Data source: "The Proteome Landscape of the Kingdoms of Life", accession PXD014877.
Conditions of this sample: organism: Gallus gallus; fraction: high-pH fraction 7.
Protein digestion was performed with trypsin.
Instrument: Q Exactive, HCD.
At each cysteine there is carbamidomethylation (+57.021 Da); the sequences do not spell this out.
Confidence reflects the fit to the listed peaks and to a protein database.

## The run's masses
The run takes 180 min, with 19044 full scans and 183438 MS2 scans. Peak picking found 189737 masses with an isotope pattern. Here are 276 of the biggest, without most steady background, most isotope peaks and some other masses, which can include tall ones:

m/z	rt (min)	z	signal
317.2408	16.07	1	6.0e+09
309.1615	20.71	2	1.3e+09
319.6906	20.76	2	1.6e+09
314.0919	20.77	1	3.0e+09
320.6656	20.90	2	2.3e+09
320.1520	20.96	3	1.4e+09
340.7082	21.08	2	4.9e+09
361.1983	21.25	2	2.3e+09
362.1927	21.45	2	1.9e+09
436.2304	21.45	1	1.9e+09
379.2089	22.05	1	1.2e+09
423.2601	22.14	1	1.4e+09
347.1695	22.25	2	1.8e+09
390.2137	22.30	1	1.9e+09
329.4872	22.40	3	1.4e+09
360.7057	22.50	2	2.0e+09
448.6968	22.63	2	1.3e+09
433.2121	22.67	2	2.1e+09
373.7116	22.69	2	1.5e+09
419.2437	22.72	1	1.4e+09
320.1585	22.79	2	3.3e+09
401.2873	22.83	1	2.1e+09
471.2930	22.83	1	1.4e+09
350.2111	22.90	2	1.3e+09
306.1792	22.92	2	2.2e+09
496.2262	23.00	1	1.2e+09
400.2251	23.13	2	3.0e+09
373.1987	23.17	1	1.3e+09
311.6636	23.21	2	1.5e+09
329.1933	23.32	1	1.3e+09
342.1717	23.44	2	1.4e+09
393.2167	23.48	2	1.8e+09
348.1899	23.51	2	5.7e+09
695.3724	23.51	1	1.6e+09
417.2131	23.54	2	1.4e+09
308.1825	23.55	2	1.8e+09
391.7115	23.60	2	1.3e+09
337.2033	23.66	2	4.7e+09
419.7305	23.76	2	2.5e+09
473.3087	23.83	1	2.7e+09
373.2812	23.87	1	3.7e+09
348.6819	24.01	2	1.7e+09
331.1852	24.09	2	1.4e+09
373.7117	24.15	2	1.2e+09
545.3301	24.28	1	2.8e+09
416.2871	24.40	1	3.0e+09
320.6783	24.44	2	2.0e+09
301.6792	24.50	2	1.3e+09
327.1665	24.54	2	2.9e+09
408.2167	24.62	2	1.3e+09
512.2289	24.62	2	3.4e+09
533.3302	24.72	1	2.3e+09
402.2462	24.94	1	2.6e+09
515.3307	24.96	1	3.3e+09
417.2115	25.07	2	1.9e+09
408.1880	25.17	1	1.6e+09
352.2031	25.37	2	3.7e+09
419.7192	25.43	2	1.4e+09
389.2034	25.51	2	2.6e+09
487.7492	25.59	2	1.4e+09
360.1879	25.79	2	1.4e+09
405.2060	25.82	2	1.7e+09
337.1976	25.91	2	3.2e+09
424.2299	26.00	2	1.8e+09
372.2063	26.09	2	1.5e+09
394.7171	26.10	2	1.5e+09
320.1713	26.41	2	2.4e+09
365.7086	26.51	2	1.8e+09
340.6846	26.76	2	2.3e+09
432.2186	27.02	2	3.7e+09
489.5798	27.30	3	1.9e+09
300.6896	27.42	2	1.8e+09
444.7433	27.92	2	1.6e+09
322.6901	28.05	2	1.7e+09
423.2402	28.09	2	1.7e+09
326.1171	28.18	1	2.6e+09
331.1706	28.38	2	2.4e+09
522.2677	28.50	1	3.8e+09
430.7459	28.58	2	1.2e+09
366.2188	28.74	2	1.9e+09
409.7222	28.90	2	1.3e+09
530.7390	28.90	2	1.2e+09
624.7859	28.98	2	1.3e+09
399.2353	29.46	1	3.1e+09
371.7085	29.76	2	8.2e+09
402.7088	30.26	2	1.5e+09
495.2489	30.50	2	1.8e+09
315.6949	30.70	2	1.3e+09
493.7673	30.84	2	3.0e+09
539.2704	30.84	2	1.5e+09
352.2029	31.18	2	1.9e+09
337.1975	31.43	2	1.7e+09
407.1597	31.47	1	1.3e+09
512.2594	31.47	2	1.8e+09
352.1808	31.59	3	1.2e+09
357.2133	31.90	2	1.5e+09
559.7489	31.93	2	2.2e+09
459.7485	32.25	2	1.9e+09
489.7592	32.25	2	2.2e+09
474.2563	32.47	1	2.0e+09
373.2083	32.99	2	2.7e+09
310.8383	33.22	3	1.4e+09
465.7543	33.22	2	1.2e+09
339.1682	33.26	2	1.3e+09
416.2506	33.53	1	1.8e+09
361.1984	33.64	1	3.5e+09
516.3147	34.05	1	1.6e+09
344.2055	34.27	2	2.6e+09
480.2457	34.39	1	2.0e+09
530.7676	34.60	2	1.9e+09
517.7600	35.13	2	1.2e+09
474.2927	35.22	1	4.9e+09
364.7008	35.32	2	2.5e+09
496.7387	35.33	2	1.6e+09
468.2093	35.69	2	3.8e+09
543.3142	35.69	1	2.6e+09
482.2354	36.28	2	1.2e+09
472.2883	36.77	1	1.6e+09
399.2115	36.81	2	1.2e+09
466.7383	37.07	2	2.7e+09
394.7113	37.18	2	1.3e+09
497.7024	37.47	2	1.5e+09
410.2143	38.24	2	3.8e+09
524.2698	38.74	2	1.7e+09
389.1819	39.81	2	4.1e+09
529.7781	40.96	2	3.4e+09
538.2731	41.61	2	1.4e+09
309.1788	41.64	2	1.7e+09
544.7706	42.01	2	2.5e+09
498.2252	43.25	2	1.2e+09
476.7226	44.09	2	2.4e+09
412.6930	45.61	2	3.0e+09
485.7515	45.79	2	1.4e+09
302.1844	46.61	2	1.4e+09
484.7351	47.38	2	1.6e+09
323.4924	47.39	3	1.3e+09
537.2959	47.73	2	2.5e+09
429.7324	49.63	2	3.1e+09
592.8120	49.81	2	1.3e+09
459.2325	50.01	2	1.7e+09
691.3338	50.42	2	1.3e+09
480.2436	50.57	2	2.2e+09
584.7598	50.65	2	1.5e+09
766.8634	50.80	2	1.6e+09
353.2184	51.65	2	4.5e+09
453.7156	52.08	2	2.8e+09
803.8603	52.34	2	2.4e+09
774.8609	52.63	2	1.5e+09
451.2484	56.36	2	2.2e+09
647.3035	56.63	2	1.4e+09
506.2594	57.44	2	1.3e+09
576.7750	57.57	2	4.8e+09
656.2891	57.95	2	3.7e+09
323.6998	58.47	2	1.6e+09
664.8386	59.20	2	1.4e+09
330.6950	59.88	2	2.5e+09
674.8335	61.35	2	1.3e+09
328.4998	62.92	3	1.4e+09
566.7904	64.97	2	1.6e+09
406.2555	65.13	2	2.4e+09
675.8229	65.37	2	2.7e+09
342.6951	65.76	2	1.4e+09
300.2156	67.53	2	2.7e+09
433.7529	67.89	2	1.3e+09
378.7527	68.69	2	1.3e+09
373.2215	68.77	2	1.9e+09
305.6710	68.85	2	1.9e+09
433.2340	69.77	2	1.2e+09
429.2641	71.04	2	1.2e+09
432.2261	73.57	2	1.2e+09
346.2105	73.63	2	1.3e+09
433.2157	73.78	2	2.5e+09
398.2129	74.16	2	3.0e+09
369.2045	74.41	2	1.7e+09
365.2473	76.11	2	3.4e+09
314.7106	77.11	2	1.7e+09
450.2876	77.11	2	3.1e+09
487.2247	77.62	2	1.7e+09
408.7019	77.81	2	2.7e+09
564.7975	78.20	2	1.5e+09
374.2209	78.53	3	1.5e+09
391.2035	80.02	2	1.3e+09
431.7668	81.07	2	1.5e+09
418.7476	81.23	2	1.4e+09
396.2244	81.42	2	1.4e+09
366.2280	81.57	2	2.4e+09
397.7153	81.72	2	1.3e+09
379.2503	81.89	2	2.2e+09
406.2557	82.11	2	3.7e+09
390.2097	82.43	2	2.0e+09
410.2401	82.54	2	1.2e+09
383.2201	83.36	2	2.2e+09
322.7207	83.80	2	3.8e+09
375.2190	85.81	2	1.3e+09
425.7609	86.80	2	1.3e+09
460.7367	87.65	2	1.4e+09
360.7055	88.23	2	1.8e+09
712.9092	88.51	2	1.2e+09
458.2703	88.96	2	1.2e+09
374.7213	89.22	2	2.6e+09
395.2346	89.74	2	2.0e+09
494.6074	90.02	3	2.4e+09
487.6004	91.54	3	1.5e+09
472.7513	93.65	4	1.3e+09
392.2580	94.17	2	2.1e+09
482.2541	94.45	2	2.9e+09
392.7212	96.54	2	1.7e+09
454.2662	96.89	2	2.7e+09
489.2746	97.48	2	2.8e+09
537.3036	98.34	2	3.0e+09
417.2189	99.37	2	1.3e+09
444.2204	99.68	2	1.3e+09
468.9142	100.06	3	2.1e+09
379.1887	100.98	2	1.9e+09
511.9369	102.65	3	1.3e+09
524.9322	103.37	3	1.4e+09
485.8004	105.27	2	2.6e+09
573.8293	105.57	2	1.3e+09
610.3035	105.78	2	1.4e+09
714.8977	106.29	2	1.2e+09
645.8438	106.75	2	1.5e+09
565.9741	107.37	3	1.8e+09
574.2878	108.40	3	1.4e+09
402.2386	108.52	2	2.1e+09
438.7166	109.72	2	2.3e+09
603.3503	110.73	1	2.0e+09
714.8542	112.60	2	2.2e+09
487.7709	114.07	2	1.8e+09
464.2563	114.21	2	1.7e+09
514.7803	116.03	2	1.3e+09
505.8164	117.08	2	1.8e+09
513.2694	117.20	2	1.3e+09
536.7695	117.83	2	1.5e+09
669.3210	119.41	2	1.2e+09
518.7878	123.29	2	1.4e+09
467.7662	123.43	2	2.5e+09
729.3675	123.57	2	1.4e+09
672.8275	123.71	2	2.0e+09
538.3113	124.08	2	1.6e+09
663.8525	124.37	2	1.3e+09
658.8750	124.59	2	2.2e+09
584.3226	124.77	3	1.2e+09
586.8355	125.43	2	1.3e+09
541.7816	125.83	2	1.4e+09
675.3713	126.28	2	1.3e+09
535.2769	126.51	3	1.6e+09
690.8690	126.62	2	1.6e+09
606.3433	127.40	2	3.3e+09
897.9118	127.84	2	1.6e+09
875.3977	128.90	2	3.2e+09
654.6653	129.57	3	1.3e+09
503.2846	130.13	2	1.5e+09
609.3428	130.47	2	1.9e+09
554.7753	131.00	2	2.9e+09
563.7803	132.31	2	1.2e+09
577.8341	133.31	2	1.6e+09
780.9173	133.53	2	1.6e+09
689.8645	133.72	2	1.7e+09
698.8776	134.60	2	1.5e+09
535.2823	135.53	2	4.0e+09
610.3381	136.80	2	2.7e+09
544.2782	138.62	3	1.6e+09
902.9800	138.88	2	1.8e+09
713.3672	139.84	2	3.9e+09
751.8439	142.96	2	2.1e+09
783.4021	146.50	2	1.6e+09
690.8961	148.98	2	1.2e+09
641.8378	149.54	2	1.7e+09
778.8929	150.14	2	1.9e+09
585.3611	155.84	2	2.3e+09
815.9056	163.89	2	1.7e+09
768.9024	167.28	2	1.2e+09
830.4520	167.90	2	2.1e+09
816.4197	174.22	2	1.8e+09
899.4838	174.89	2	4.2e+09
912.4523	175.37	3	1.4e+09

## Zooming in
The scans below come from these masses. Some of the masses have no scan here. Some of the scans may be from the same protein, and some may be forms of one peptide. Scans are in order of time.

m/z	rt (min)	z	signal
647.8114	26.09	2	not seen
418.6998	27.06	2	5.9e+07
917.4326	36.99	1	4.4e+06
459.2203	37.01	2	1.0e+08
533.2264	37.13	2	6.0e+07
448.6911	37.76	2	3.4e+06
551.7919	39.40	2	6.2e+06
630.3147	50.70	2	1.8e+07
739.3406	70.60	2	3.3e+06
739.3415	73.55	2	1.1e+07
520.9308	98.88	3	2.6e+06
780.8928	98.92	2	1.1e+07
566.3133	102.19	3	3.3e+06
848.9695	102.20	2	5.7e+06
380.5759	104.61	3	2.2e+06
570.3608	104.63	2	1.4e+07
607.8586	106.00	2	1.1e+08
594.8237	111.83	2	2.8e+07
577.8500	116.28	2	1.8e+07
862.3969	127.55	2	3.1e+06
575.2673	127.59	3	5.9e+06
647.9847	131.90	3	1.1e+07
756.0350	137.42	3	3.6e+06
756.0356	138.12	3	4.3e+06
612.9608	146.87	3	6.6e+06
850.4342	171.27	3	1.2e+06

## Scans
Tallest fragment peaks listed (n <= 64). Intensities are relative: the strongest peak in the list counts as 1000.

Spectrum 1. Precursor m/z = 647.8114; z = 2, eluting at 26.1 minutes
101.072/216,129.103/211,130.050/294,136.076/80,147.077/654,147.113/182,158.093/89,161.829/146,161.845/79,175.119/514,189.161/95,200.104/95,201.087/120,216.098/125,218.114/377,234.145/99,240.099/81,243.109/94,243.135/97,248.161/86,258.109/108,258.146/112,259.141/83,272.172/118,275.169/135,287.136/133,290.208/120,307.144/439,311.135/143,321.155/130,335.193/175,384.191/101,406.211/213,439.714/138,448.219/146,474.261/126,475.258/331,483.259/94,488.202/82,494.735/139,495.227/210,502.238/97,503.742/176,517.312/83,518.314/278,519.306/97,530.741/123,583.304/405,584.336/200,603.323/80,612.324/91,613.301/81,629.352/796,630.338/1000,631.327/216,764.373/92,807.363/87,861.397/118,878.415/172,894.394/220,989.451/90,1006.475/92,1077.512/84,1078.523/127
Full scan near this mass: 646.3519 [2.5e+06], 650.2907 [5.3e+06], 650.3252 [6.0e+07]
Suggested sequence: QQHEQLNQAAQ
Match confidence: near certain
Source protein: Microtubule actin crosslinking factor 1 (MACF1, A0A8V0Z4R2)
Fragment matches:
| m/z | ion |
|---|---|
| 147.077 | y1 |
| 218.114 | y2 |
| 130.050 | y1-NH3 |
| 101.072 | a1 |
| 495.227 | b8-NH3++ |
| 503.742 | b8++ |
| 878.415 | b7 |
| 494.735 | b8-H2O++ |
| 439.714 | b7++ |
| 530.741 | b9-NH3++ |
| 201.087 | y2-NH3 |
| 861.397 | b7-NH3 |
| 200.104 | y2-H2O |
| 1006.475 | b8 |
| 764.373 | b6 |
| 989.451 | b8-NH3 |
| 1077.512 | b9 |
| 240.099 | b2-NH3 |

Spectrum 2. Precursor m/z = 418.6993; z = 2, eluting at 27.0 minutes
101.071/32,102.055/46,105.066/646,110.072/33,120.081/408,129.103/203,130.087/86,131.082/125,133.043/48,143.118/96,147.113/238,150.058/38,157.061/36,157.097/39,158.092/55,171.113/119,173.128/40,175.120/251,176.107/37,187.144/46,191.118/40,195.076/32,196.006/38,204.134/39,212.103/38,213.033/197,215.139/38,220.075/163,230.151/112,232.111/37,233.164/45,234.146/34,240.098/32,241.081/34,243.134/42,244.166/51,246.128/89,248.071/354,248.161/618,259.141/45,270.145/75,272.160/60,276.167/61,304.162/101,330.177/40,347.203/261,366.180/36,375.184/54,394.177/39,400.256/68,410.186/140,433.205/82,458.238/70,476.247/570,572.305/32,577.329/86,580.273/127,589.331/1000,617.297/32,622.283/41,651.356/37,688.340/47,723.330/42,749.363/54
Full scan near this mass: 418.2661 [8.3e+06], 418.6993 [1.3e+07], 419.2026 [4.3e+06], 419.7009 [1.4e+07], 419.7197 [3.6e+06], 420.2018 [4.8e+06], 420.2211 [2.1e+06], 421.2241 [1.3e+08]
Suggested sequence: SCLEATR
Match confidence: near certain
Source protein: Microtubule actin crosslinking factor 1 (MACF1, A0A8V0Z4R2)
Fragment matches:
| m/z | ion |
|---|---|
| 589.331 | y5 |
| 476.247 | y4 |
| 248.071 | b2 |
| 347.203 | y3 |
| 175.120 | y1 |
| 220.075 | a2 |
| 410.186 | parent-NH3++ |
| 458.238 | y4-H2O |
| 276.167 | y2 |
| 158.092 | y1-NH3 |
| 375.184 | y6++ |
| 749.363 | y6 |
| 133.043 | immonium C(cam) |
| 102.055 | immonium E |
| 259.141 | y2-NH3 |
| 243.134 | int(LE) |
| 330.177 | y3-NH3 |
| 215.139 | int(LE-CO) |
| 366.180 | y6-H2O++ |
| 572.305 | y5-NH3 |

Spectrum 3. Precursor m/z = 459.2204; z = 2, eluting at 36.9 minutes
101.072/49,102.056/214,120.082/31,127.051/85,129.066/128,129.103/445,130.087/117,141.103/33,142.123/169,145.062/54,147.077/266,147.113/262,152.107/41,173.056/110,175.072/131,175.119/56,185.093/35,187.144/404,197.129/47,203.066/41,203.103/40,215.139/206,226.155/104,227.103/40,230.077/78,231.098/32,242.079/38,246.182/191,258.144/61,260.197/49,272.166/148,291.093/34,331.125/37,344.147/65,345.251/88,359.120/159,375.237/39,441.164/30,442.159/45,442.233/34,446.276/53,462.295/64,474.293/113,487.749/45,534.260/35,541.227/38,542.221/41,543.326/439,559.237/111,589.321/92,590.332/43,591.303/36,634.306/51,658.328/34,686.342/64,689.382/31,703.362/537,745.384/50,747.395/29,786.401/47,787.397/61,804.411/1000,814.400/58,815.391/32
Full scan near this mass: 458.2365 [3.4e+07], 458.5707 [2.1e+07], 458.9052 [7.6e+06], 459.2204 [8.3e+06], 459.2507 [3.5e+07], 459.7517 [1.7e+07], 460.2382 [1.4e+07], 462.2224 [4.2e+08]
Suggested sequence: GDSDPASLR
Match confidence: very likely
Source protein: Microtubule actin crosslinking factor 1 (MACF1, A0A8V0Z4R2)
Fragment matches:
| m/z | ion |
|---|---|
| 543.326 | y5 |
| 272.166 | y5++ |
| 173.056 | b2 |
| 175.119 | y1 |
| 145.062 | a2 |
| 446.276 | y4 |
| 745.384 | y7 |
| 375.237 | y3 |
| 242.079 | b3-H2O |

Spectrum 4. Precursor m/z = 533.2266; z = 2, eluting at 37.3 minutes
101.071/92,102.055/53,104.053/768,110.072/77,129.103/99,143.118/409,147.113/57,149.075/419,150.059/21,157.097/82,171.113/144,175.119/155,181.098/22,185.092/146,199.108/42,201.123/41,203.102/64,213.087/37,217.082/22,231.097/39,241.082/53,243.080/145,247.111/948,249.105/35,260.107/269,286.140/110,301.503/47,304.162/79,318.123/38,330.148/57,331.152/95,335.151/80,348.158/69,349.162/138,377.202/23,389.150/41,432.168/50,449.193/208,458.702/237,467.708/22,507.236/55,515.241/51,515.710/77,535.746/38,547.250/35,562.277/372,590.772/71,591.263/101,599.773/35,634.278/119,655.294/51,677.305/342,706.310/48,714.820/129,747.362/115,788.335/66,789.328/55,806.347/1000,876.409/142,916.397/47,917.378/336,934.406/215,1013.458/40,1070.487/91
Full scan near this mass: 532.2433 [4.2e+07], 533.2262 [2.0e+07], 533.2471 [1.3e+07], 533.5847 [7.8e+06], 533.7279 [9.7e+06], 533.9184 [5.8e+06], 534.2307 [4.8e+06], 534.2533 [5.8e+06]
Suggested sequence: MQEDLNCR
Match confidence: near certain
Source protein: Microtubule actin crosslinking factor 1 (MACF1, A0A8V0Z4R2)
Fragment matches:
| m/z | ion |
|---|---|
| 806.347 | y6 |
| 104.053 | immonium M |
| 562.277 | y4 |
| 677.305 | y5 |
| 917.378 | y7-NH3 |
| 260.107 | b2 |
| 458.702 | y7-H2O++ |
| 934.406 | y7 |
| 449.193 | y3 |
| 175.119 | y1 |
| 243.080 | b2-NH3 |
| 101.071 | immonium Q |
| 335.151 | y2 |
| 788.335 | y6-H2O |
| 330.148 | y5-H2O++ |
| 789.328 | y6-NH3 |
| 102.055 | immonium E |
| 432.168 | y3-NH3 |
| 916.397 | y7-H2O |
| 389.150 | b3 |
| 318.123 | y2-NH3 |
| 467.708 | y7++ |
Probable second peptide in the scan: AVTEQGHELSNEER, charge 3, m/z 533.59; its peaks: b2 171.113, y2 304.162, y4 547.250, y5 634.278, y6 747.362, y7 876.409, y9 1070.487

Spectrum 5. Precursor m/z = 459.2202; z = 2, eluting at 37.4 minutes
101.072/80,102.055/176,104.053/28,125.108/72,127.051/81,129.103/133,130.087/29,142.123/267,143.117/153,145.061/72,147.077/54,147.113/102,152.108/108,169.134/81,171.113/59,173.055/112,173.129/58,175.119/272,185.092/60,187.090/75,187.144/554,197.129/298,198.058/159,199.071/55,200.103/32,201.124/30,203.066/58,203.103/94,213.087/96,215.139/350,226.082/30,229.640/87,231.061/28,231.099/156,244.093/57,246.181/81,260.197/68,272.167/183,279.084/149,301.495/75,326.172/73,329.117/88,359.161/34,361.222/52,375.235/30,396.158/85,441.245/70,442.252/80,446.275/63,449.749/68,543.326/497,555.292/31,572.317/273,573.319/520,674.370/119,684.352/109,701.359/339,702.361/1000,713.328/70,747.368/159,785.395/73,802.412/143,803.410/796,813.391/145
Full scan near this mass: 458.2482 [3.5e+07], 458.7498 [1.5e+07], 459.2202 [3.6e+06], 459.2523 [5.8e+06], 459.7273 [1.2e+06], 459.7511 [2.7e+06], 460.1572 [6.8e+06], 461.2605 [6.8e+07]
Same precursor as scan 3. Shared peaks include that scan's b2, y1, y3, y4, y5 and y5++.
Suggested sequence: GDSDPASLR
Match confidence: very likely
Source protein: Microtubule actin crosslinking factor 1 (MACF1, A0A8V0Z4R2)
Fragment matches:
| m/z | ion |
|---|---|
| 543.326 | y5 |
| 175.119 | y1 |
| 272.167 | y5++ |
| 173.055 | b2 |
| 145.061 | a2 |
| 446.275 | y4 |
| 375.235 | y3 |

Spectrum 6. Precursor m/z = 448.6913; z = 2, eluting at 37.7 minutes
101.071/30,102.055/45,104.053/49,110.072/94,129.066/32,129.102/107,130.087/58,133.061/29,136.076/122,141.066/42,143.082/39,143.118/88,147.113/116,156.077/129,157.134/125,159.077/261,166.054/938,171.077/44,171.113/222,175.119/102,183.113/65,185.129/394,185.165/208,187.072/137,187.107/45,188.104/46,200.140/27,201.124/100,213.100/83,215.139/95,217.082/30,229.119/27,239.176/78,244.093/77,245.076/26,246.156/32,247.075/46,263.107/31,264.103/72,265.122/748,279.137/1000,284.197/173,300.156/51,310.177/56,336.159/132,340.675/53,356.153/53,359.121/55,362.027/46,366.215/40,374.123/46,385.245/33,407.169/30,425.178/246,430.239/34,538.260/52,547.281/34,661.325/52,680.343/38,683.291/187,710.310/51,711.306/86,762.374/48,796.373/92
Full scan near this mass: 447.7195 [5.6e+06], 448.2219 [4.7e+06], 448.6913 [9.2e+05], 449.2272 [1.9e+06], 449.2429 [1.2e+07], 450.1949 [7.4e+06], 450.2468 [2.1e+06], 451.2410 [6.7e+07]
Suggested sequence: DAGDIPDGH
Match confidence: very likely
Source protein: Microtubule actin crosslinking factor 1 (MACF1, A0A8V0Z4R2)
Fragment matches:
| m/z | ion |
|---|---|
| 159.077 | a2 |
| 425.178 | y4 |
| 187.072 | b2 |
| 156.077 | y1 |
| 110.072 | immonium H |
| 213.100 | y2 |
| 244.093 | b3 |
| 359.121 | b4 |
| 538.260 | y5 |
| 710.310 | y7 |
| 407.169 | y4-H2O |

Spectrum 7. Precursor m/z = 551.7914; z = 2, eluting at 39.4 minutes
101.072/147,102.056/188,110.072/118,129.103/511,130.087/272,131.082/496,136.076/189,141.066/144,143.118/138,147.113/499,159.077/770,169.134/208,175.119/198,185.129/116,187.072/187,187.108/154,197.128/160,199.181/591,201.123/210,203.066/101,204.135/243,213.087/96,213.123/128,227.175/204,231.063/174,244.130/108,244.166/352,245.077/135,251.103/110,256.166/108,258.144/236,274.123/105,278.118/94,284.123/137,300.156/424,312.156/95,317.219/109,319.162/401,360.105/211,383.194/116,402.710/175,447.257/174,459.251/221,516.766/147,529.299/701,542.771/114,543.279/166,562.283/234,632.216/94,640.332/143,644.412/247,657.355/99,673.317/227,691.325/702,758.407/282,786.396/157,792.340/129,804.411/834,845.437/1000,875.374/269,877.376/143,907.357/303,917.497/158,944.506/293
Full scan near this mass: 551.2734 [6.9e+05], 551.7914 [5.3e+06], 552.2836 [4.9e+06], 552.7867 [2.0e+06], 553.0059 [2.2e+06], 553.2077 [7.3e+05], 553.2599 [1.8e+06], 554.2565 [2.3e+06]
Suggested sequence: SAVSTQPDAVK
Match confidence: near certain
Source protein: Microtubule actin crosslinking factor 1 (MACF1, A0A8V0Z4R2)
Fragment matches:
| m/z | ion |
|---|---|
| 845.437 | y8 |
| 159.077 | b2 |
| 529.299 | y5 |
| 129.103 | y1-H2O |
| 147.113 | y1 |
| 131.082 | a2 |
| 944.506 | y9 |
| 758.407 | y7 |
| 130.087 | y1-NH3 |
| 258.144 | b3 |
| 543.279 | parent-NH3++ |
| 101.072 | immonium Q |
| 141.066 | b2-H2O |
| 640.332 | y6-NH3 |
| 284.123 | int(PDA) |
| 383.194 | int(PDAV) |
| 317.219 | y3 |
| 657.355 | y6 |

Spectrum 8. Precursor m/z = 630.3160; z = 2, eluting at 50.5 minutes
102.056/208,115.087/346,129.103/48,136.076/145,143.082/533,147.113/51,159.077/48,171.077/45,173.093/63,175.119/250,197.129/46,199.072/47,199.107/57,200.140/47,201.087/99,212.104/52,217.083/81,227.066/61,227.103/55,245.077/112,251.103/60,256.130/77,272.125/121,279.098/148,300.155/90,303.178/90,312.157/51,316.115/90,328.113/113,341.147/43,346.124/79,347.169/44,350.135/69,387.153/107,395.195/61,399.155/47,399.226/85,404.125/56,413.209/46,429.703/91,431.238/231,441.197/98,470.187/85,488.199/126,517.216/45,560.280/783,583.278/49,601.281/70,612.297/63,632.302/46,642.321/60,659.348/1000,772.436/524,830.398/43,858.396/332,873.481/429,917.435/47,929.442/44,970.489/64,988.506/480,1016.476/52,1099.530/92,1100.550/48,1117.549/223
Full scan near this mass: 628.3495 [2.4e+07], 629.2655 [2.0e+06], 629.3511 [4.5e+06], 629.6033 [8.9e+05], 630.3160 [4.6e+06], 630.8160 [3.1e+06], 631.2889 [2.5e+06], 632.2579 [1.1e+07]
Suggested sequence: AAEDTLVEQQR
Match confidence: near certain
Source protein: Microtubule actin crosslinking factor 1 (MACF1, A0A8V0Z4R2)
Fragment matches:
| m/z | ion |
|---|---|
| 659.348 | y5 |
| 560.280 | y4 |
| 143.082 | b2 |
| 772.436 | y6 |
| 988.506 | y8 |
| 873.481 | y7 |
| 115.087 | a2 |
| 175.119 | y1 |
| 431.238 | y3 |
| 1117.549 | y9 |
| 102.056 | immonium E |
| 488.199 | b5 |
| 272.125 | b3 |
| 328.113 | int(EDT-H2O) |
| 245.077 | int(ED) |
| 387.153 | b4 |
| 201.087 | int(AE) |
| 1099.530 | y9-H2O |
| 316.115 | int(AED) |
| 303.178 | y2 |
| 470.187 | b5-H2O |
| 217.083 | int(DT) |
| 346.124 | int(EDT) |
| 601.281 | b6 |
| 970.489 | y8-H2O |
| 173.093 | int(AE-CO) |
| 227.066 | int(ED-H2O) |
| 642.321 | y5-NH3 |
| 583.278 | b6-H2O |
| 199.072 | int(DT-H2O) |

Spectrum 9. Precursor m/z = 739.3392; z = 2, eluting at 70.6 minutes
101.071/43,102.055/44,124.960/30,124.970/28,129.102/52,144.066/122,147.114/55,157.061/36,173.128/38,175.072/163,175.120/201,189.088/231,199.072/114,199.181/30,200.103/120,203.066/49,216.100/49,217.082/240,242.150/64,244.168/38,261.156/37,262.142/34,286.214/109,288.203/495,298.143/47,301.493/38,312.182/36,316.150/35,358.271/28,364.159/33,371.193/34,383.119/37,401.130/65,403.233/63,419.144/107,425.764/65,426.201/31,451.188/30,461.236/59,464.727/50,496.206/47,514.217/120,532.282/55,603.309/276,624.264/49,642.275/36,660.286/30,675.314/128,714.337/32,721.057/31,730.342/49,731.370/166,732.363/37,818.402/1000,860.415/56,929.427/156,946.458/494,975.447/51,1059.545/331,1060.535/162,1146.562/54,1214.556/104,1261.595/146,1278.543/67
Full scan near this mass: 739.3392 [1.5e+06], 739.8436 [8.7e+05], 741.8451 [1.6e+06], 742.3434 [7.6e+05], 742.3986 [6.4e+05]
Suggested sequence: DTDSLQSQAEDIR
Match confidence: near certain
Source protein: Microtubule actin crosslinking factor 1 (MACF1, A0A8V0Z4R2)
Fragment matches:
| m/z | ion |
|---|---|
| 818.402 | y7 |
| 288.203 | y2 |
| 946.458 | y8 |
| 1059.545 | y9 |
| 603.309 | y5 |
| 217.082 | b2 |
| 189.088 | a2 |
| 175.120 | y1 |
| 731.370 | y6 |
| 175.072 | int(DS-CO) |
| 929.427 | y8-NH3 |
| 1261.595 | y11 |
| 514.217 | b5-H2O |
| 200.103 | int(QA) |
| 199.072 | b2-H2O |
| 419.144 | b4 |
| 401.130 | b4-H2O |
| 242.150 | int(LQ) |
| 403.233 | y3 |
| 532.282 | y4 |
| 1146.562 | y10 |
| 464.727 | y8-H2O++ |
| 730.342 | parent-H2O++ |
| 216.100 | int(QS) |
| 203.066 | int(DS) |
| 298.143 | int(DSL-H2O) |
| 102.055 | immonium E |
| 101.071 | immonium Q |
| 642.275 | b6-H2O |
| 316.150 | int(DSL) |
| 714.337 | y6-NH3 |
| 660.286 | b6 |

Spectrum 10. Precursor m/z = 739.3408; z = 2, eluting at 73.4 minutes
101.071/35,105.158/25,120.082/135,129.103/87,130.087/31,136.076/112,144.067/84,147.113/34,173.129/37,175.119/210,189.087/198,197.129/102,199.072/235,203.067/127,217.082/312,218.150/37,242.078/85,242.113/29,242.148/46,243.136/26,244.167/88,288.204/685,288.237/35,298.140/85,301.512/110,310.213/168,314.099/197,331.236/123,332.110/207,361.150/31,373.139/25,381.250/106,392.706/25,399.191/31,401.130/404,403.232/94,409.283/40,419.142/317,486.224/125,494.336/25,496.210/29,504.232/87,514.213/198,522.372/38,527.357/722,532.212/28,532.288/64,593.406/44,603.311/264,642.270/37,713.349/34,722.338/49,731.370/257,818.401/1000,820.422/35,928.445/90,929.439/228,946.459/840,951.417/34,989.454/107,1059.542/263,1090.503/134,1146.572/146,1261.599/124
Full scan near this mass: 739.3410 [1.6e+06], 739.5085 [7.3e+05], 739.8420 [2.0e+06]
Same precursor as scan 9, but 3 min later. Shared peaks include that scan's y3, y5, y6, y7, y8, y9, y10 and y11.
Suggested sequence: DTDSLQSQAEDIR
Match confidence: near certain
Source protein: Microtubule actin crosslinking factor 1 (MACF1, A0A8V0Z4R2)
Fragment matches:
| m/z | ion |
|---|---|
| 818.401 | y7 |
| 946.459 | y8 |
| 288.204 | y2 |
| 401.130 | b4-H2O |
| 419.142 | b4 |
| 217.082 | b2 |
| 603.311 | y5 |
| 1059.542 | y9 |
| 731.370 | y6 |
| 199.072 | b2-H2O |
| 929.439 | y8-NH3 |
| 175.119 | y1 |
| 332.110 | b3 |
| 189.087 | a2 |
| 514.213 | b5-H2O |
| 314.099 | b3-H2O |
| 1146.572 | y10 |
| 203.067 | int(DS) |
| 1261.599 | y11 |
| 403.232 | y3 |
| 928.445 | y8-H2O |
| 242.148 | int(LQ) |
| 642.270 | b6-H2O |
| 101.071 | immonium Q |

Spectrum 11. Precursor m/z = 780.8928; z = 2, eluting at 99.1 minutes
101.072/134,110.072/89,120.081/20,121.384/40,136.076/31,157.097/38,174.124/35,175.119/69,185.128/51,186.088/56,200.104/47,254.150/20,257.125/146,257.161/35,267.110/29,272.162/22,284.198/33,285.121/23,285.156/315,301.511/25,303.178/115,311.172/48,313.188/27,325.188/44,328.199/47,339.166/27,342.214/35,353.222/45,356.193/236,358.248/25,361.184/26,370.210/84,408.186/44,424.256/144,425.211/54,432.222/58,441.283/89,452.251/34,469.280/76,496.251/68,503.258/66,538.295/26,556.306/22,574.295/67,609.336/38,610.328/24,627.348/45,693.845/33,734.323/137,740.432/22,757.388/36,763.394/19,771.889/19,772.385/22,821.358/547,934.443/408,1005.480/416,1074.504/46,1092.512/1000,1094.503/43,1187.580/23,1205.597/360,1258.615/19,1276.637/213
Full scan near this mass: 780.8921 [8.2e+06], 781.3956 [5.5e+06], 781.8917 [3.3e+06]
Suggested sequence: VGQALSALSCAAEQR
Match confidence: near certain
Source protein: Microtubule actin crosslinking factor 1 (MACF1, A0A8V0Z4R2)
Fragment matches:
| m/z | ion |
|---|---|
| 1092.512 | y10 |
| 821.358 | y7 |
| 1005.480 | y9 |
| 934.443 | y8 |
| 1205.597 | y11 |
| 285.156 | b3 |
| 356.193 | b4 |
| 1276.637 | y12 |
| 257.125 | int(GQA) |
| 734.323 | y6 |
| 101.072 | immonium Q |
| 303.178 | y2 |
| 441.283 | a5 |
| 370.210 | int(GQAL) |
| 469.280 | b5 |
| 175.119 | y1 |
| 574.295 | y5 |
| 503.258 | y4 |
| 432.222 | y3 |
| 186.088 | int(GQ) |
| 185.128 | int(AL) |
| 328.199 | a4 |
| 200.104 | int(QA) |
| 1074.504 | y10-H2O |
| 627.348 | b7 |
| 157.097 | b2 |
| 609.336 | b7-H2O |
| 257.161 | a3 |
| 452.251 | b5-NH3 |
| 693.845 | y13-H2O++ |
| 313.188 | int(QAL) |
| 339.166 | b4-NH3 |
| 538.295 | b6-H2O |
| 1187.580 | y11-H2O |
| 740.432 | b8 |
| 772.385 | parent-NH3++ |
| 556.306 | b6 |
| 272.162 | int(ALS) |
| 254.150 | int(ALS-H2O) |
| 1258.615 | b13 |
| 771.889 | parent-H2O++ |

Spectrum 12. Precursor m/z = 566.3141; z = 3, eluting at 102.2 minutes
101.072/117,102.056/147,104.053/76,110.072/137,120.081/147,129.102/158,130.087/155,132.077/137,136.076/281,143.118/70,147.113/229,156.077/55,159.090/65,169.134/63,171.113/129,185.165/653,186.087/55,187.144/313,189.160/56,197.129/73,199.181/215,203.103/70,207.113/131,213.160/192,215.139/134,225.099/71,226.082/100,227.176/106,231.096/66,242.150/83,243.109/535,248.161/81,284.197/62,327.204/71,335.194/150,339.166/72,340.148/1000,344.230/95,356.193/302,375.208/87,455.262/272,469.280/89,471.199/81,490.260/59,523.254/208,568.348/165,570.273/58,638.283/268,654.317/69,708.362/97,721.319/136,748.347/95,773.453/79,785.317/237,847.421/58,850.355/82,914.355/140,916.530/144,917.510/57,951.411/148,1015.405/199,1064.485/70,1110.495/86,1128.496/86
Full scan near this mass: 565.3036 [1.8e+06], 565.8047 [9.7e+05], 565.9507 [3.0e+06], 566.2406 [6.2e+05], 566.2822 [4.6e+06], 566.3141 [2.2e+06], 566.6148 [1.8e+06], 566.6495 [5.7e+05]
Suggested sequence: LQQVNGVGQGLIQSAGK
Match confidence: likely
Other contenders: VLLPGDDAVPRSAASTK - long shot
Source protein: Microtubule actin crosslinking factor 1 (MACF1, A0A8V0Z4R2), if the peptide is right
Fragment matches (best match):
| m/z | ion |
|---|---|
| 147.113 | y1 |
| 129.102 | y1-H2O |
| 130.087 | y1-NH3 |
| 101.072 | immonium Q |
| 469.280 | b4 |
| 242.150 | b2 |
| 773.453 | y8 |
| 490.260 | y5 |

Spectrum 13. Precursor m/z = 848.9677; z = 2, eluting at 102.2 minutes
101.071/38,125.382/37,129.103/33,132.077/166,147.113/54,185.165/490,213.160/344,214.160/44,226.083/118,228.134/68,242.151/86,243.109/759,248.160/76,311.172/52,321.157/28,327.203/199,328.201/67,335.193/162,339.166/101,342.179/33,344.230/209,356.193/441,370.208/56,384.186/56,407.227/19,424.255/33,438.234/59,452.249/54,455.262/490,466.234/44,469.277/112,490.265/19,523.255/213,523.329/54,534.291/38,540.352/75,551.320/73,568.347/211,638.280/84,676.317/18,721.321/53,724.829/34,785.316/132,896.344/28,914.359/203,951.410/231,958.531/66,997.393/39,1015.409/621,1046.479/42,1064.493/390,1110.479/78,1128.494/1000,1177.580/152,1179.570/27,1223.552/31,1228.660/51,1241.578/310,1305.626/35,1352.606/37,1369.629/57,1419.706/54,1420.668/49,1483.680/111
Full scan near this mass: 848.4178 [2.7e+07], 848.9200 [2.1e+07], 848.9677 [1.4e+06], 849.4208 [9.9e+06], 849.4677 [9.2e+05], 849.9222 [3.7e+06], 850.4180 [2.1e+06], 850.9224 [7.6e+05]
Suggested sequence: no confident match

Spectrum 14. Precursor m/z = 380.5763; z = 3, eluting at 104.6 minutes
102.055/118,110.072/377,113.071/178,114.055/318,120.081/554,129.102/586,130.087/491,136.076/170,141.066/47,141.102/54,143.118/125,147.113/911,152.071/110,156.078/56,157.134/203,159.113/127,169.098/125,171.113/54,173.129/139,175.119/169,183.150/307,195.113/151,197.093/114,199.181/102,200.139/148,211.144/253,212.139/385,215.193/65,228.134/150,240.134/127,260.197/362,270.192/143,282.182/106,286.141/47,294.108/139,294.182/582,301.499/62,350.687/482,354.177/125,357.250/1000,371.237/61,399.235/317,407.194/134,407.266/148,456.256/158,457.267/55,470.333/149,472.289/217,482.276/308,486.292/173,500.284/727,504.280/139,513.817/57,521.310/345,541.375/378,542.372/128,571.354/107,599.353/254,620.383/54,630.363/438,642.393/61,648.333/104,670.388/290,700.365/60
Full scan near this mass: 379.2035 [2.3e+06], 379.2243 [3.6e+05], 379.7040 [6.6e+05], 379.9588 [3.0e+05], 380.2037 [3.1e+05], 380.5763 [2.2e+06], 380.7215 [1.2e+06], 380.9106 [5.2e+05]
Suggested sequence: RLETVALPLK
Match confidence: near certain
Source protein: Microtubule actin crosslinking factor 1 (MACF1, A0A8V0Z4R2)
Fragment matches:
| m/z | ion |
|---|---|
| 357.250 | y3 |
| 147.113 | y1 |
| 500.284 | b4 |
| 129.102 | y1-H2O |
| 130.087 | y1-NH3 |
| 541.375 | y5 |
| 260.197 | y2 |
| 399.235 | b3 |
| 482.276 | b4-H2O |
| 670.388 | b6 |
| 599.353 | b5 |
| 472.289 | a4 |
| 470.333 | y4 |
| 270.192 | b2 |
| 102.055 | immonium E |
| 571.354 | a5 |
| 282.182 | int(ALP) |
| 371.237 | a3 |
| 642.393 | a6 |

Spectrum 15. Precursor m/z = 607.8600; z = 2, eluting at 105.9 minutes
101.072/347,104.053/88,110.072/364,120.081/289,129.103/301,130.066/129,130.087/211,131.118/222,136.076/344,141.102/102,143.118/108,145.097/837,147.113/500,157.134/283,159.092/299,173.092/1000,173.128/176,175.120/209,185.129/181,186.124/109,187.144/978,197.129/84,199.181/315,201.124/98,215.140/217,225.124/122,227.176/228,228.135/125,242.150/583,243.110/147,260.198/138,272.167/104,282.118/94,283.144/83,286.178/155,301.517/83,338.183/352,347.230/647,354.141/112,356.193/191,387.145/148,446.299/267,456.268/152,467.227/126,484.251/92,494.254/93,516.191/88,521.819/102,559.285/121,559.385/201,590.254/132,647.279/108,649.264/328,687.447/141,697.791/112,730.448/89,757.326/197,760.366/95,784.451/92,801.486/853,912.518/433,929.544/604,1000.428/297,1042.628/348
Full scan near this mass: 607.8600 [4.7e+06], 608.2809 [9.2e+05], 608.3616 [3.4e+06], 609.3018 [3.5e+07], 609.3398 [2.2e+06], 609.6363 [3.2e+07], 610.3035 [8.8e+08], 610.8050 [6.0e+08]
Suggested sequence: TALQNQLVSLK
Match confidence: near certain
Source protein: Microtubule actin crosslinking factor 1 (MACF1, A0A8V0Z4R2)
Fragment matches:
| m/z | ion |
|---|---|
| 173.092 | b2 |
| 801.486 | y7 |
| 145.097 | a2 |
| 347.230 | y3 |
| 929.544 | y8 |
| 242.150 | int(LQ) |
| 147.113 | y1 |
| 912.518 | y8-NH3 |
| 1042.628 | y9 |
| 101.072 | immonium Q |
| 129.103 | y1-H2O |
| 157.134 | int(AL-CO) |
| 446.299 | y4 |
| 130.087 | y1-NH3 |
| 559.385 | y5 |
| 356.193 | int(LQN) |
| 185.129 | int(AL) |
| 173.128 | int(SL-CO) |
| 286.178 | b3 |
| 456.268 | y8-H2O++ |
| 243.110 | int(QN) |
| 687.447 | y6 |
| 260.198 | y2 |
| 521.819 | y9++ |
| 201.124 | int(SL) |
| 484.251 | int(LQNQ) |

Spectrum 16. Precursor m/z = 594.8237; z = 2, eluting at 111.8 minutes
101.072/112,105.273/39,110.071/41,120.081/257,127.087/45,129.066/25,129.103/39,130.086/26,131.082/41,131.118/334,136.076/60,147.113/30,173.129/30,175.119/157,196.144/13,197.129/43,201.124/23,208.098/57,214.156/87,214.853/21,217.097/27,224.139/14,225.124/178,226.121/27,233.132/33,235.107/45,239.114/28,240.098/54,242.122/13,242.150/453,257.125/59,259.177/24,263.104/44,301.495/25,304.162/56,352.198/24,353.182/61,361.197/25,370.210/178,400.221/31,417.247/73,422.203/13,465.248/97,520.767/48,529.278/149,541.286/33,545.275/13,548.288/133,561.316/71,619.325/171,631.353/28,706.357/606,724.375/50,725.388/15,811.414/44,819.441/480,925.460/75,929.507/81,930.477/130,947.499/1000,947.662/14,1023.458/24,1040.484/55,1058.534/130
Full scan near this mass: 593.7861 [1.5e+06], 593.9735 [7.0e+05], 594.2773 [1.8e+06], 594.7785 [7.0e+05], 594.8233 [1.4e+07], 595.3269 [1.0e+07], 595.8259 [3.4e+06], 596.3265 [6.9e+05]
Suggested sequence: LQQLSAMLER
Match confidence: near certain
Source protein: Microtubule actin crosslinking factor 1 (MACF1, A0A8V0Z4R2)
Fragment matches:
| m/z | ion |
|---|---|
| 947.499 | y8 |
| 706.357 | y6 |
| 819.441 | y7 |
| 242.150 | b2 |
| 370.210 | b3 |
| 225.124 | b2-NH3 |
| 619.325 | y5 |
| 175.119 | y1 |
| 529.278 | y9-H2O++ |
| 548.288 | y4 |
| 930.477 | y8-NH3 |
| 1058.534 | y9-NH3 |
| 101.072 | immonium Q |
| 465.248 | y8-H2O++ |
| 214.156 | a2 |
| 417.247 | y3 |
| 353.182 | b3-NH3 |
| 257.125 | int(QQ) |
| 304.162 | y2 |
| 400.221 | y3-NH3 |
| 173.129 | int(LS-CO) |
| 352.198 | b3-H2O |
| 201.124 | int(LS) |
| 224.139 | b2-H2O |

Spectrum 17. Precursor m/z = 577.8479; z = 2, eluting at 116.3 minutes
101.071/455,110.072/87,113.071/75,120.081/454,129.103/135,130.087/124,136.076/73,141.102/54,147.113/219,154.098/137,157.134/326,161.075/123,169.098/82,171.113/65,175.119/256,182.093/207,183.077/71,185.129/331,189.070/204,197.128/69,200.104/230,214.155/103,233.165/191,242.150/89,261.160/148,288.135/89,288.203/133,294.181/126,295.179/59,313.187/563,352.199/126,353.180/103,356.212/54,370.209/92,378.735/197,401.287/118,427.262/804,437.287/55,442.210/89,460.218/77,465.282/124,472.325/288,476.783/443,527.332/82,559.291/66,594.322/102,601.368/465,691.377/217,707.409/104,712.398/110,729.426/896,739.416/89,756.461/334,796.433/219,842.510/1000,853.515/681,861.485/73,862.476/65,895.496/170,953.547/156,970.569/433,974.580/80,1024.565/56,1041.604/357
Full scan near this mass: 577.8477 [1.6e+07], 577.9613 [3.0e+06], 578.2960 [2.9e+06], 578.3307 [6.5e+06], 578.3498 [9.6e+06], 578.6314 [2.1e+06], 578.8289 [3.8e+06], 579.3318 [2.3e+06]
Suggested sequence: IAQLQEALLR
Match confidence: near certain
Source protein: Microtubule actin crosslinking factor 1 (MACF1, A0A8V0Z4R2)
Fragment matches:
| m/z | ion |
|---|---|
| 842.510 | y7 |
| 729.426 | y6 |
| 313.187 | b3 |
| 601.368 | y5 |
| 101.071 | immonium Q |
| 476.783 | y8-H2O++ |
| 970.569 | y8 |
| 1041.604 | y9 |
| 185.129 | b2 |
| 157.134 | a2 |
| 472.325 | y4 |
| 175.119 | y1 |
| 200.104 | int(AQ) |
| 953.547 | y8-NH3 |
| 288.203 | y2 |
| 401.287 | y3 |
| 712.398 | y6-NH3 |
| 214.155 | int(QL-CO) |
| 370.209 | int(QLQ) |
| 242.150 | int(QL) |
| 295.179 | b3-H2O |
| 356.212 | y6-H2O++ |

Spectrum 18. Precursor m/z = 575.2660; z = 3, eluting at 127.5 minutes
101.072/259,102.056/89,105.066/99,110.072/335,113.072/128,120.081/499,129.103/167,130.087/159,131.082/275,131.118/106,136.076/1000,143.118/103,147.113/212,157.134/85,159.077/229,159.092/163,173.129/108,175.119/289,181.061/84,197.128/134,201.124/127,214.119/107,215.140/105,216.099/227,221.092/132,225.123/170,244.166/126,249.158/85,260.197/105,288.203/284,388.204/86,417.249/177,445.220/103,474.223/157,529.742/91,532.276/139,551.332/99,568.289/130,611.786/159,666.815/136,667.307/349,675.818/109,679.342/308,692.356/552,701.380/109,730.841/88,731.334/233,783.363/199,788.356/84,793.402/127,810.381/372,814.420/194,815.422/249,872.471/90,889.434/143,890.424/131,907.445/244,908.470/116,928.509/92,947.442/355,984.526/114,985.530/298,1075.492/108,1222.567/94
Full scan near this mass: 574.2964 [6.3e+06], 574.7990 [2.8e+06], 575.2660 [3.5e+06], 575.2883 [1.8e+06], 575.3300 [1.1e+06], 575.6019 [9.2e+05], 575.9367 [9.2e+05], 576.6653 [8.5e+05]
Suggested sequence: ASSQQFQHMFDELR
Match confidence: near certain
Source protein: Microtubule actin crosslinking factor 1 (MACF1, A0A8V0Z4R2)
Fragment matches:
| m/z | ion |
|---|---|
| 120.081 | immonium F |
| 810.381 | y6 |
| 947.442 | y7 |
| 667.307 | y10-NH3++ |
| 110.072 | immonium H |
| 679.342 | y5 |
| 175.119 | y1 |
| 288.203 | y2 |
| 131.082 | a2 |
| 101.072 | immonium Q |
| 731.334 | y11-NH3++ |
| 159.077 | b2 |
| 216.099 | int(SQ) |
| 783.363 | y12++ |
| 417.249 | y3 |
| 611.786 | y9++ |
| 474.223 | y7++ |
| 532.276 | y4 |
| 666.815 | y10-H2O++ |
| 675.818 | y10++ |
| 1075.492 | y8 |
| 1222.567 | y9 |
| 529.742 | y8-NH3++ |
| 102.056 | immonium E |
| 730.841 | y11-H2O++ |

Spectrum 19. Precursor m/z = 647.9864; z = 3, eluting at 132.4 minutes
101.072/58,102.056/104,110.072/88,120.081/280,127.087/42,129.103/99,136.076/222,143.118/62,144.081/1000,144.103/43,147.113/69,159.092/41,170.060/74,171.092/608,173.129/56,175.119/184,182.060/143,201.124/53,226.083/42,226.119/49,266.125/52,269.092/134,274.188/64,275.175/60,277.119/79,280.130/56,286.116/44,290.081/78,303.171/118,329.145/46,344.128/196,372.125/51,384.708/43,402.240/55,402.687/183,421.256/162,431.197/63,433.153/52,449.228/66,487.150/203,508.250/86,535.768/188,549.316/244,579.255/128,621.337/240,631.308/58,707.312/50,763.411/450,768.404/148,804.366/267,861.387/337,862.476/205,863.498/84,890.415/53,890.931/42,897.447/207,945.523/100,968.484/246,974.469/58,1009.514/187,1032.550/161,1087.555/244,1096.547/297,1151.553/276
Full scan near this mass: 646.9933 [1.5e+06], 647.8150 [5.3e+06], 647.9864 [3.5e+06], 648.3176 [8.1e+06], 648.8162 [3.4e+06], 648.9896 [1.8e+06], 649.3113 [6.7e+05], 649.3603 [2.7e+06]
Suggested sequence: HQLEIFEALGPQACSNK
Match confidence: near certain
Source protein: Microtubule actin crosslinking factor 1 (MACF1, A0A8V0Z4R2)
Fragment matches:
| m/z | ion |
|---|---|
| 861.387 | y8 |
| 120.081 | immonium F |
| 804.366 | y7 |
| 968.484 | b8 |
| 621.337 | b5 |
| 897.447 | b7 |
| 402.687 | y7++ |
| 768.404 | b6 |
| 579.255 | y5 |
| 102.056 | immonium E |
| 129.103 | y1-H2O |
| 110.072 | immonium H |
| 508.250 | b4 |
| 147.113 | y1 |
| 449.228 | b7++ |
| 431.197 | y8++ |
| 974.469 | y9 |
| 101.072 | immonium Q |
| 266.125 | b2 |
| 433.153 | int(ACSN) |
| 707.312 | y6 |
| 384.708 | b6++ |

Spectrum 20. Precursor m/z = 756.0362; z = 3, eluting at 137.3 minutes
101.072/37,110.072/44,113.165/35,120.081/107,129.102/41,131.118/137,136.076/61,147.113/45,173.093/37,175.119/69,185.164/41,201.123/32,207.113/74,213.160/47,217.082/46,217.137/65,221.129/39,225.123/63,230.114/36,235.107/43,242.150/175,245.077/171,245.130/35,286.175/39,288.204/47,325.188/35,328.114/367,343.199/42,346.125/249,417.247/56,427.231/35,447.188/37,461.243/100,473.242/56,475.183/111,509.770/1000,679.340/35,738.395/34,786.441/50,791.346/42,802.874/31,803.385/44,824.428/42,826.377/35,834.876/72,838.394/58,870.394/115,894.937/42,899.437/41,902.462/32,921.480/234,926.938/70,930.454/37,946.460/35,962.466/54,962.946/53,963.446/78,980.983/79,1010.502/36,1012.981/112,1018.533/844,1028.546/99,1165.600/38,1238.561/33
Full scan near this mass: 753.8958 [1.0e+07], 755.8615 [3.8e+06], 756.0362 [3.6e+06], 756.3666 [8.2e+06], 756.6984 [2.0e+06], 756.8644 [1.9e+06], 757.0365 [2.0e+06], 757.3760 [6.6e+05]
Against scan 18, the neutral mass is about 542.31 Da heavier. Shared peaks include that scan's y1, y2, y3 and y5.
Suggested sequence: LQTALASSQQFQHM(ox)FDELR
Match confidence: near certain
Source protein: Microtubule actin crosslinking factor 1 (MACF1, A0A8V0Z4R2)
Fragment matches:
| m/z | ion |
|---|---|
| 242.150 | b2 |
| 870.394 | y14++ |
| 1012.981 | y17++ |
| 120.081 | immonium F |
| 1028.546 | b10 |
| 980.983 | y17-CH4SO++ |
| 963.446 | y7 |
| 834.876 | y13++ |
| 926.938 | y15++ |
| 175.119 | y1 |
| 225.123 | b2-NH3 |
| 838.394 | y14-CH4SO++ |
| 417.247 | y3 |
| 962.466 | y16++ |
| 288.204 | y2 |
| 110.072 | immonium H |
| 894.937 | y15-CH4SO++ |
| 343.199 | b3 |
| 899.437 | y7-CH4SO |
| 286.175 | int(TAL) |
| 101.072 | immonium Q |
| 930.454 | y16-CH4SO++ |
| 325.188 | b3-H2O |
| 679.340 | y5 |
| 826.377 | y6 |
| 1238.561 | y9 |
| 802.874 | y13-CH4SO++ |
Probable second peptide in the scan: DETFPPSASSLGFR, charge 2, m/z 755.86; its peaks: b2 245.077, b3 346.125, y8 824.428, y9 921.480, y10 1018.533, y11 1165.600

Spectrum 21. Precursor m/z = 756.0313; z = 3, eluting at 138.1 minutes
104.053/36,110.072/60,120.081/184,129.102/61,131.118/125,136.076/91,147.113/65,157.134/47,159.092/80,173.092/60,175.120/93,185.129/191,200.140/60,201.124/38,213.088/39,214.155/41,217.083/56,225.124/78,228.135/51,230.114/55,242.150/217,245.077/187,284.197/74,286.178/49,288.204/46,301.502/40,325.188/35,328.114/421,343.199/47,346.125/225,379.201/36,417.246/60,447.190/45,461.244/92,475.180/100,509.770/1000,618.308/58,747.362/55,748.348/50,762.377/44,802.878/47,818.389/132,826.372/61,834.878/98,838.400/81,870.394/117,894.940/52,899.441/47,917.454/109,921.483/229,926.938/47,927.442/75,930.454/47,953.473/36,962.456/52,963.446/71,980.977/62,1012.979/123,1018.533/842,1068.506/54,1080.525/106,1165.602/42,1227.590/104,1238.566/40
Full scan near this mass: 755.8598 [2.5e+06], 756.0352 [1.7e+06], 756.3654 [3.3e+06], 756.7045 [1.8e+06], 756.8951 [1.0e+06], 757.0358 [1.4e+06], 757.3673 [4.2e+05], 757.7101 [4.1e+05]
The same precursor as scan 20. The peaks in common include scan 20's y3, y6, y9, y13++, y14++, y15++, y16++ and y17++.
Suggested sequence: LQTALASSQQFQHM(ox)FDELR
Match confidence: very likely
Source protein: Microtubule actin crosslinking factor 1 (MACF1, A0A8V0Z4R2)
Fragment matches:
| m/z | ion |
|---|---|
| 242.150 | b2 |
| 120.081 | immonium F |
| 1012.979 | y17++ |
| 870.394 | y14++ |
| 834.878 | y13++ |
| 175.120 | y1 |
| 838.400 | y14-CH4SO++ |
| 225.124 | b2-NH3 |
| 927.442 | y15++ 13C |
| 980.977 | y17-CH4SO++ |
| 826.372 | y6 |
| 417.246 | y3 |
| 110.072 | immonium H |
| 1068.506 | y18-NH3++ |
| 962.456 | y16++ |
| 894.940 | y15-CH4SO++ |
| 286.178 | int(TAL) |
| 926.938 | y15++ |
| 930.454 | y16-CH4SO++ |
| 343.199 | b3 |
| 899.441 | y7-CH4SO |
| 802.878 | y13-CH4SO++ |
| 288.204 | y2 |
| 762.377 | y6-CH4SO |
| 214.155 | a2 |
| 1238.566 | y9 |
| 104.053 | immonium M |
| 325.188 | b3-H2O |

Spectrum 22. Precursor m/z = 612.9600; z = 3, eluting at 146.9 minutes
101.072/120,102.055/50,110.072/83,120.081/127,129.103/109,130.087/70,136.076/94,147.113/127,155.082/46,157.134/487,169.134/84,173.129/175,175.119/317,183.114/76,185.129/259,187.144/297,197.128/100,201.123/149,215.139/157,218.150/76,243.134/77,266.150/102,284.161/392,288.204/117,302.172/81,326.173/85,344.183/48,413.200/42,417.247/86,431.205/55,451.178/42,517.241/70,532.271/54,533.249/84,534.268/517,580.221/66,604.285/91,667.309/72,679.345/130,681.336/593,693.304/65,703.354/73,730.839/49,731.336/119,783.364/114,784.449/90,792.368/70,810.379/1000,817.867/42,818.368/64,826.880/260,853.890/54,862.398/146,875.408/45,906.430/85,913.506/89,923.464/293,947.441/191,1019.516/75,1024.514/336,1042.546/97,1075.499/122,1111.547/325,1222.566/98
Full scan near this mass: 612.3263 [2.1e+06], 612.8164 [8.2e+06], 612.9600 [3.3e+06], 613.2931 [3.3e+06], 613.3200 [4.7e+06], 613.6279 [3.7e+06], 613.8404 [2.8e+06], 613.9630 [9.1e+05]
Relative to scan 18, the neutral mass is about 113.08 Da heavier. Recurring here: scan 18's y3, y4, y5, y6, y7, y8, y9 and y12++.
Suggested sequence: LASSQQFQHMFDELR
Match confidence: near certain
Source protein: Microtubule actin crosslinking factor 1 (MACF1, A0A8V0Z4R2)
Fragment matches:
| m/z | ion |
|---|---|
| 810.379 | y6 |
| 157.134 | a2 |
| 175.119 | y1 |
| 826.880 | y13++ |
| 185.129 | b2 |
| 947.441 | y7 |
| 215.139 | int(EL-CO) |
| 862.398 | y14++ |
| 679.345 | y5 |
| 120.081 | immonium F |
| 1075.499 | y8 |
| 101.072 | immonium Q |
| 731.336 | y11-NH3++ |
| 288.204 | y2 |
| 783.364 | y12++ |
| 1222.566 | y9 |
| 417.247 | y3 |
| 110.072 | immonium H |
| 243.134 | int(EL) |
| 667.309 | y10-NH3++ |
| 792.368 | y6-H2O |
| 818.368 | y13-NH3++ |
| 532.271 | y4 |
| 853.890 | y14-NH3++ |
| 102.055 | immonium E |
| 730.839 | y11-H2O++ |
| 817.867 | y13-H2O++ |

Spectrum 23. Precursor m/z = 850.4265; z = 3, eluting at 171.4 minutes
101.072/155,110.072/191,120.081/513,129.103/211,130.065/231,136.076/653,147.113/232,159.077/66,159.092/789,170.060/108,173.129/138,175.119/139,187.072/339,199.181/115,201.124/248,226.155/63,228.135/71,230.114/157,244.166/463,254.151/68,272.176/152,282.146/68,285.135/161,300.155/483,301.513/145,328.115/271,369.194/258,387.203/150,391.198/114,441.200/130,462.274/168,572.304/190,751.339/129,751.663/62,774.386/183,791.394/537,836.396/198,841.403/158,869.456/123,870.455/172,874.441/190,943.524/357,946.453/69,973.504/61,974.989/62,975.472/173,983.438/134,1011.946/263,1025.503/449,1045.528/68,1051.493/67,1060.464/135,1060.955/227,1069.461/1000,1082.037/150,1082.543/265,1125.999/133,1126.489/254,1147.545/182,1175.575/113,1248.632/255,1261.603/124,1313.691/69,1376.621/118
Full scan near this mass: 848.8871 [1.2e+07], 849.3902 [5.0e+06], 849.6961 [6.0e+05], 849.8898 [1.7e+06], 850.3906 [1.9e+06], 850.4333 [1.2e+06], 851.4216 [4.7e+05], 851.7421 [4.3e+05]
Suggested sequence: LSWLTDTEELISNQKPPSAEYK
Match confidence: very likely
Source protein: Microtubule actin crosslinking factor 1 (MACF1, A0A8V0Z4R2)
Fragment matches:
| m/z | ion |
|---|---|
| 159.092 | immonium W |
| 136.076 | immonium Y |
| 791.394 | y7 |
| 1025.503 | y18++ |
| 1082.543 | y19++ 13C |
| 369.194 | b3-H2O |
| 1248.632 | y11 |
| 201.124 | b2 |
| 147.113 | y1 |
| 129.103 | y1-H2O |
| 101.072 | immonium Q |
| 1082.037 | y19++ |
| 387.203 | b3 |
| 173.129 | a2 |
| 946.453 | b8 |
| 282.146 | int(PPS) |
| 974.989 | y17++ |

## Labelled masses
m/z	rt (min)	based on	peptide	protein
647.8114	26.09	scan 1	QQHEQLNQAAQ	MACF1
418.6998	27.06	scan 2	SCLEATR	MACF1
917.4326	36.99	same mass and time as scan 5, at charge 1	GDSDPASLR	MACF1
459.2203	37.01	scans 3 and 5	GDSDPASLR	MACF1
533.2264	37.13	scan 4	MQEDLNCR	MACF1
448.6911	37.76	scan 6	DAGDIPDGH	MACF1
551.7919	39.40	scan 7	SAVSTQPDAVK	MACF1
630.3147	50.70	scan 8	AAEDTLVEQQR	MACF1
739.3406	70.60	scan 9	DTDSLQSQAEDIR	MACF1
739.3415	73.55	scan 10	DTDSLQSQAEDIR	MACF1
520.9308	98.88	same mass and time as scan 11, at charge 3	VGQALSALSCAAEQR	MACF1
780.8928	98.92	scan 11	VGQALSALSCAAEQR	MACF1
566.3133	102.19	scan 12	LQQVNGVGQGLIQSAGK (uncertain)	MACF1, if the peptide is right
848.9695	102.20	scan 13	not assigned	-
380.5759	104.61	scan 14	RLETVALPLK	MACF1
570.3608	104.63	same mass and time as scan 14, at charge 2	RLETVALPLK	MACF1
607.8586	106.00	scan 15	TALQNQLVSLK	MACF1
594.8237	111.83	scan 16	LQQLSAMLER	MACF1
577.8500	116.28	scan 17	IAQLQEALLR	MACF1
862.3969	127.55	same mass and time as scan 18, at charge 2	ASSQQFQHMFDELR	MACF1
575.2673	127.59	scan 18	ASSQQFQHMFDELR	MACF1
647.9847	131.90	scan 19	HQLEIFEALGPQACSNK	MACF1
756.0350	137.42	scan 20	LQTALASSQQFQHM(ox)FDELR	MACF1
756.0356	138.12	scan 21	LQTALASSQQFQHM(ox)FDELR	MACF1
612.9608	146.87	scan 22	LASSQQFQHMFDELR	MACF1
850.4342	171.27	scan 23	LSWLTDTEELISNQKPPSAEYK	MACF1

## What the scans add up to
- Scans 1, 2, 3, 4, 5, 6, 7, 8, 9, 10, 11, 14, 15, 16, 17, 18, 19, 20, 21, 22 and 23: 18 peptides of Microtubule actin crosslinking factor 1 (MACF1, A0A8V0Z4R2). These scans cover residues 3522-3532, 3672-3680, 3797-3805, 4050-4056, 4340-4349, 4433-4440, 4515-4525, 4598-4608, 4654-4663, 4676-4694, 4759-4769, 4919-4935, 5039-5051, 5219-5228, 5240-5261 and 5399-5413 of its 7412 residues. Scan 12 may belong here too.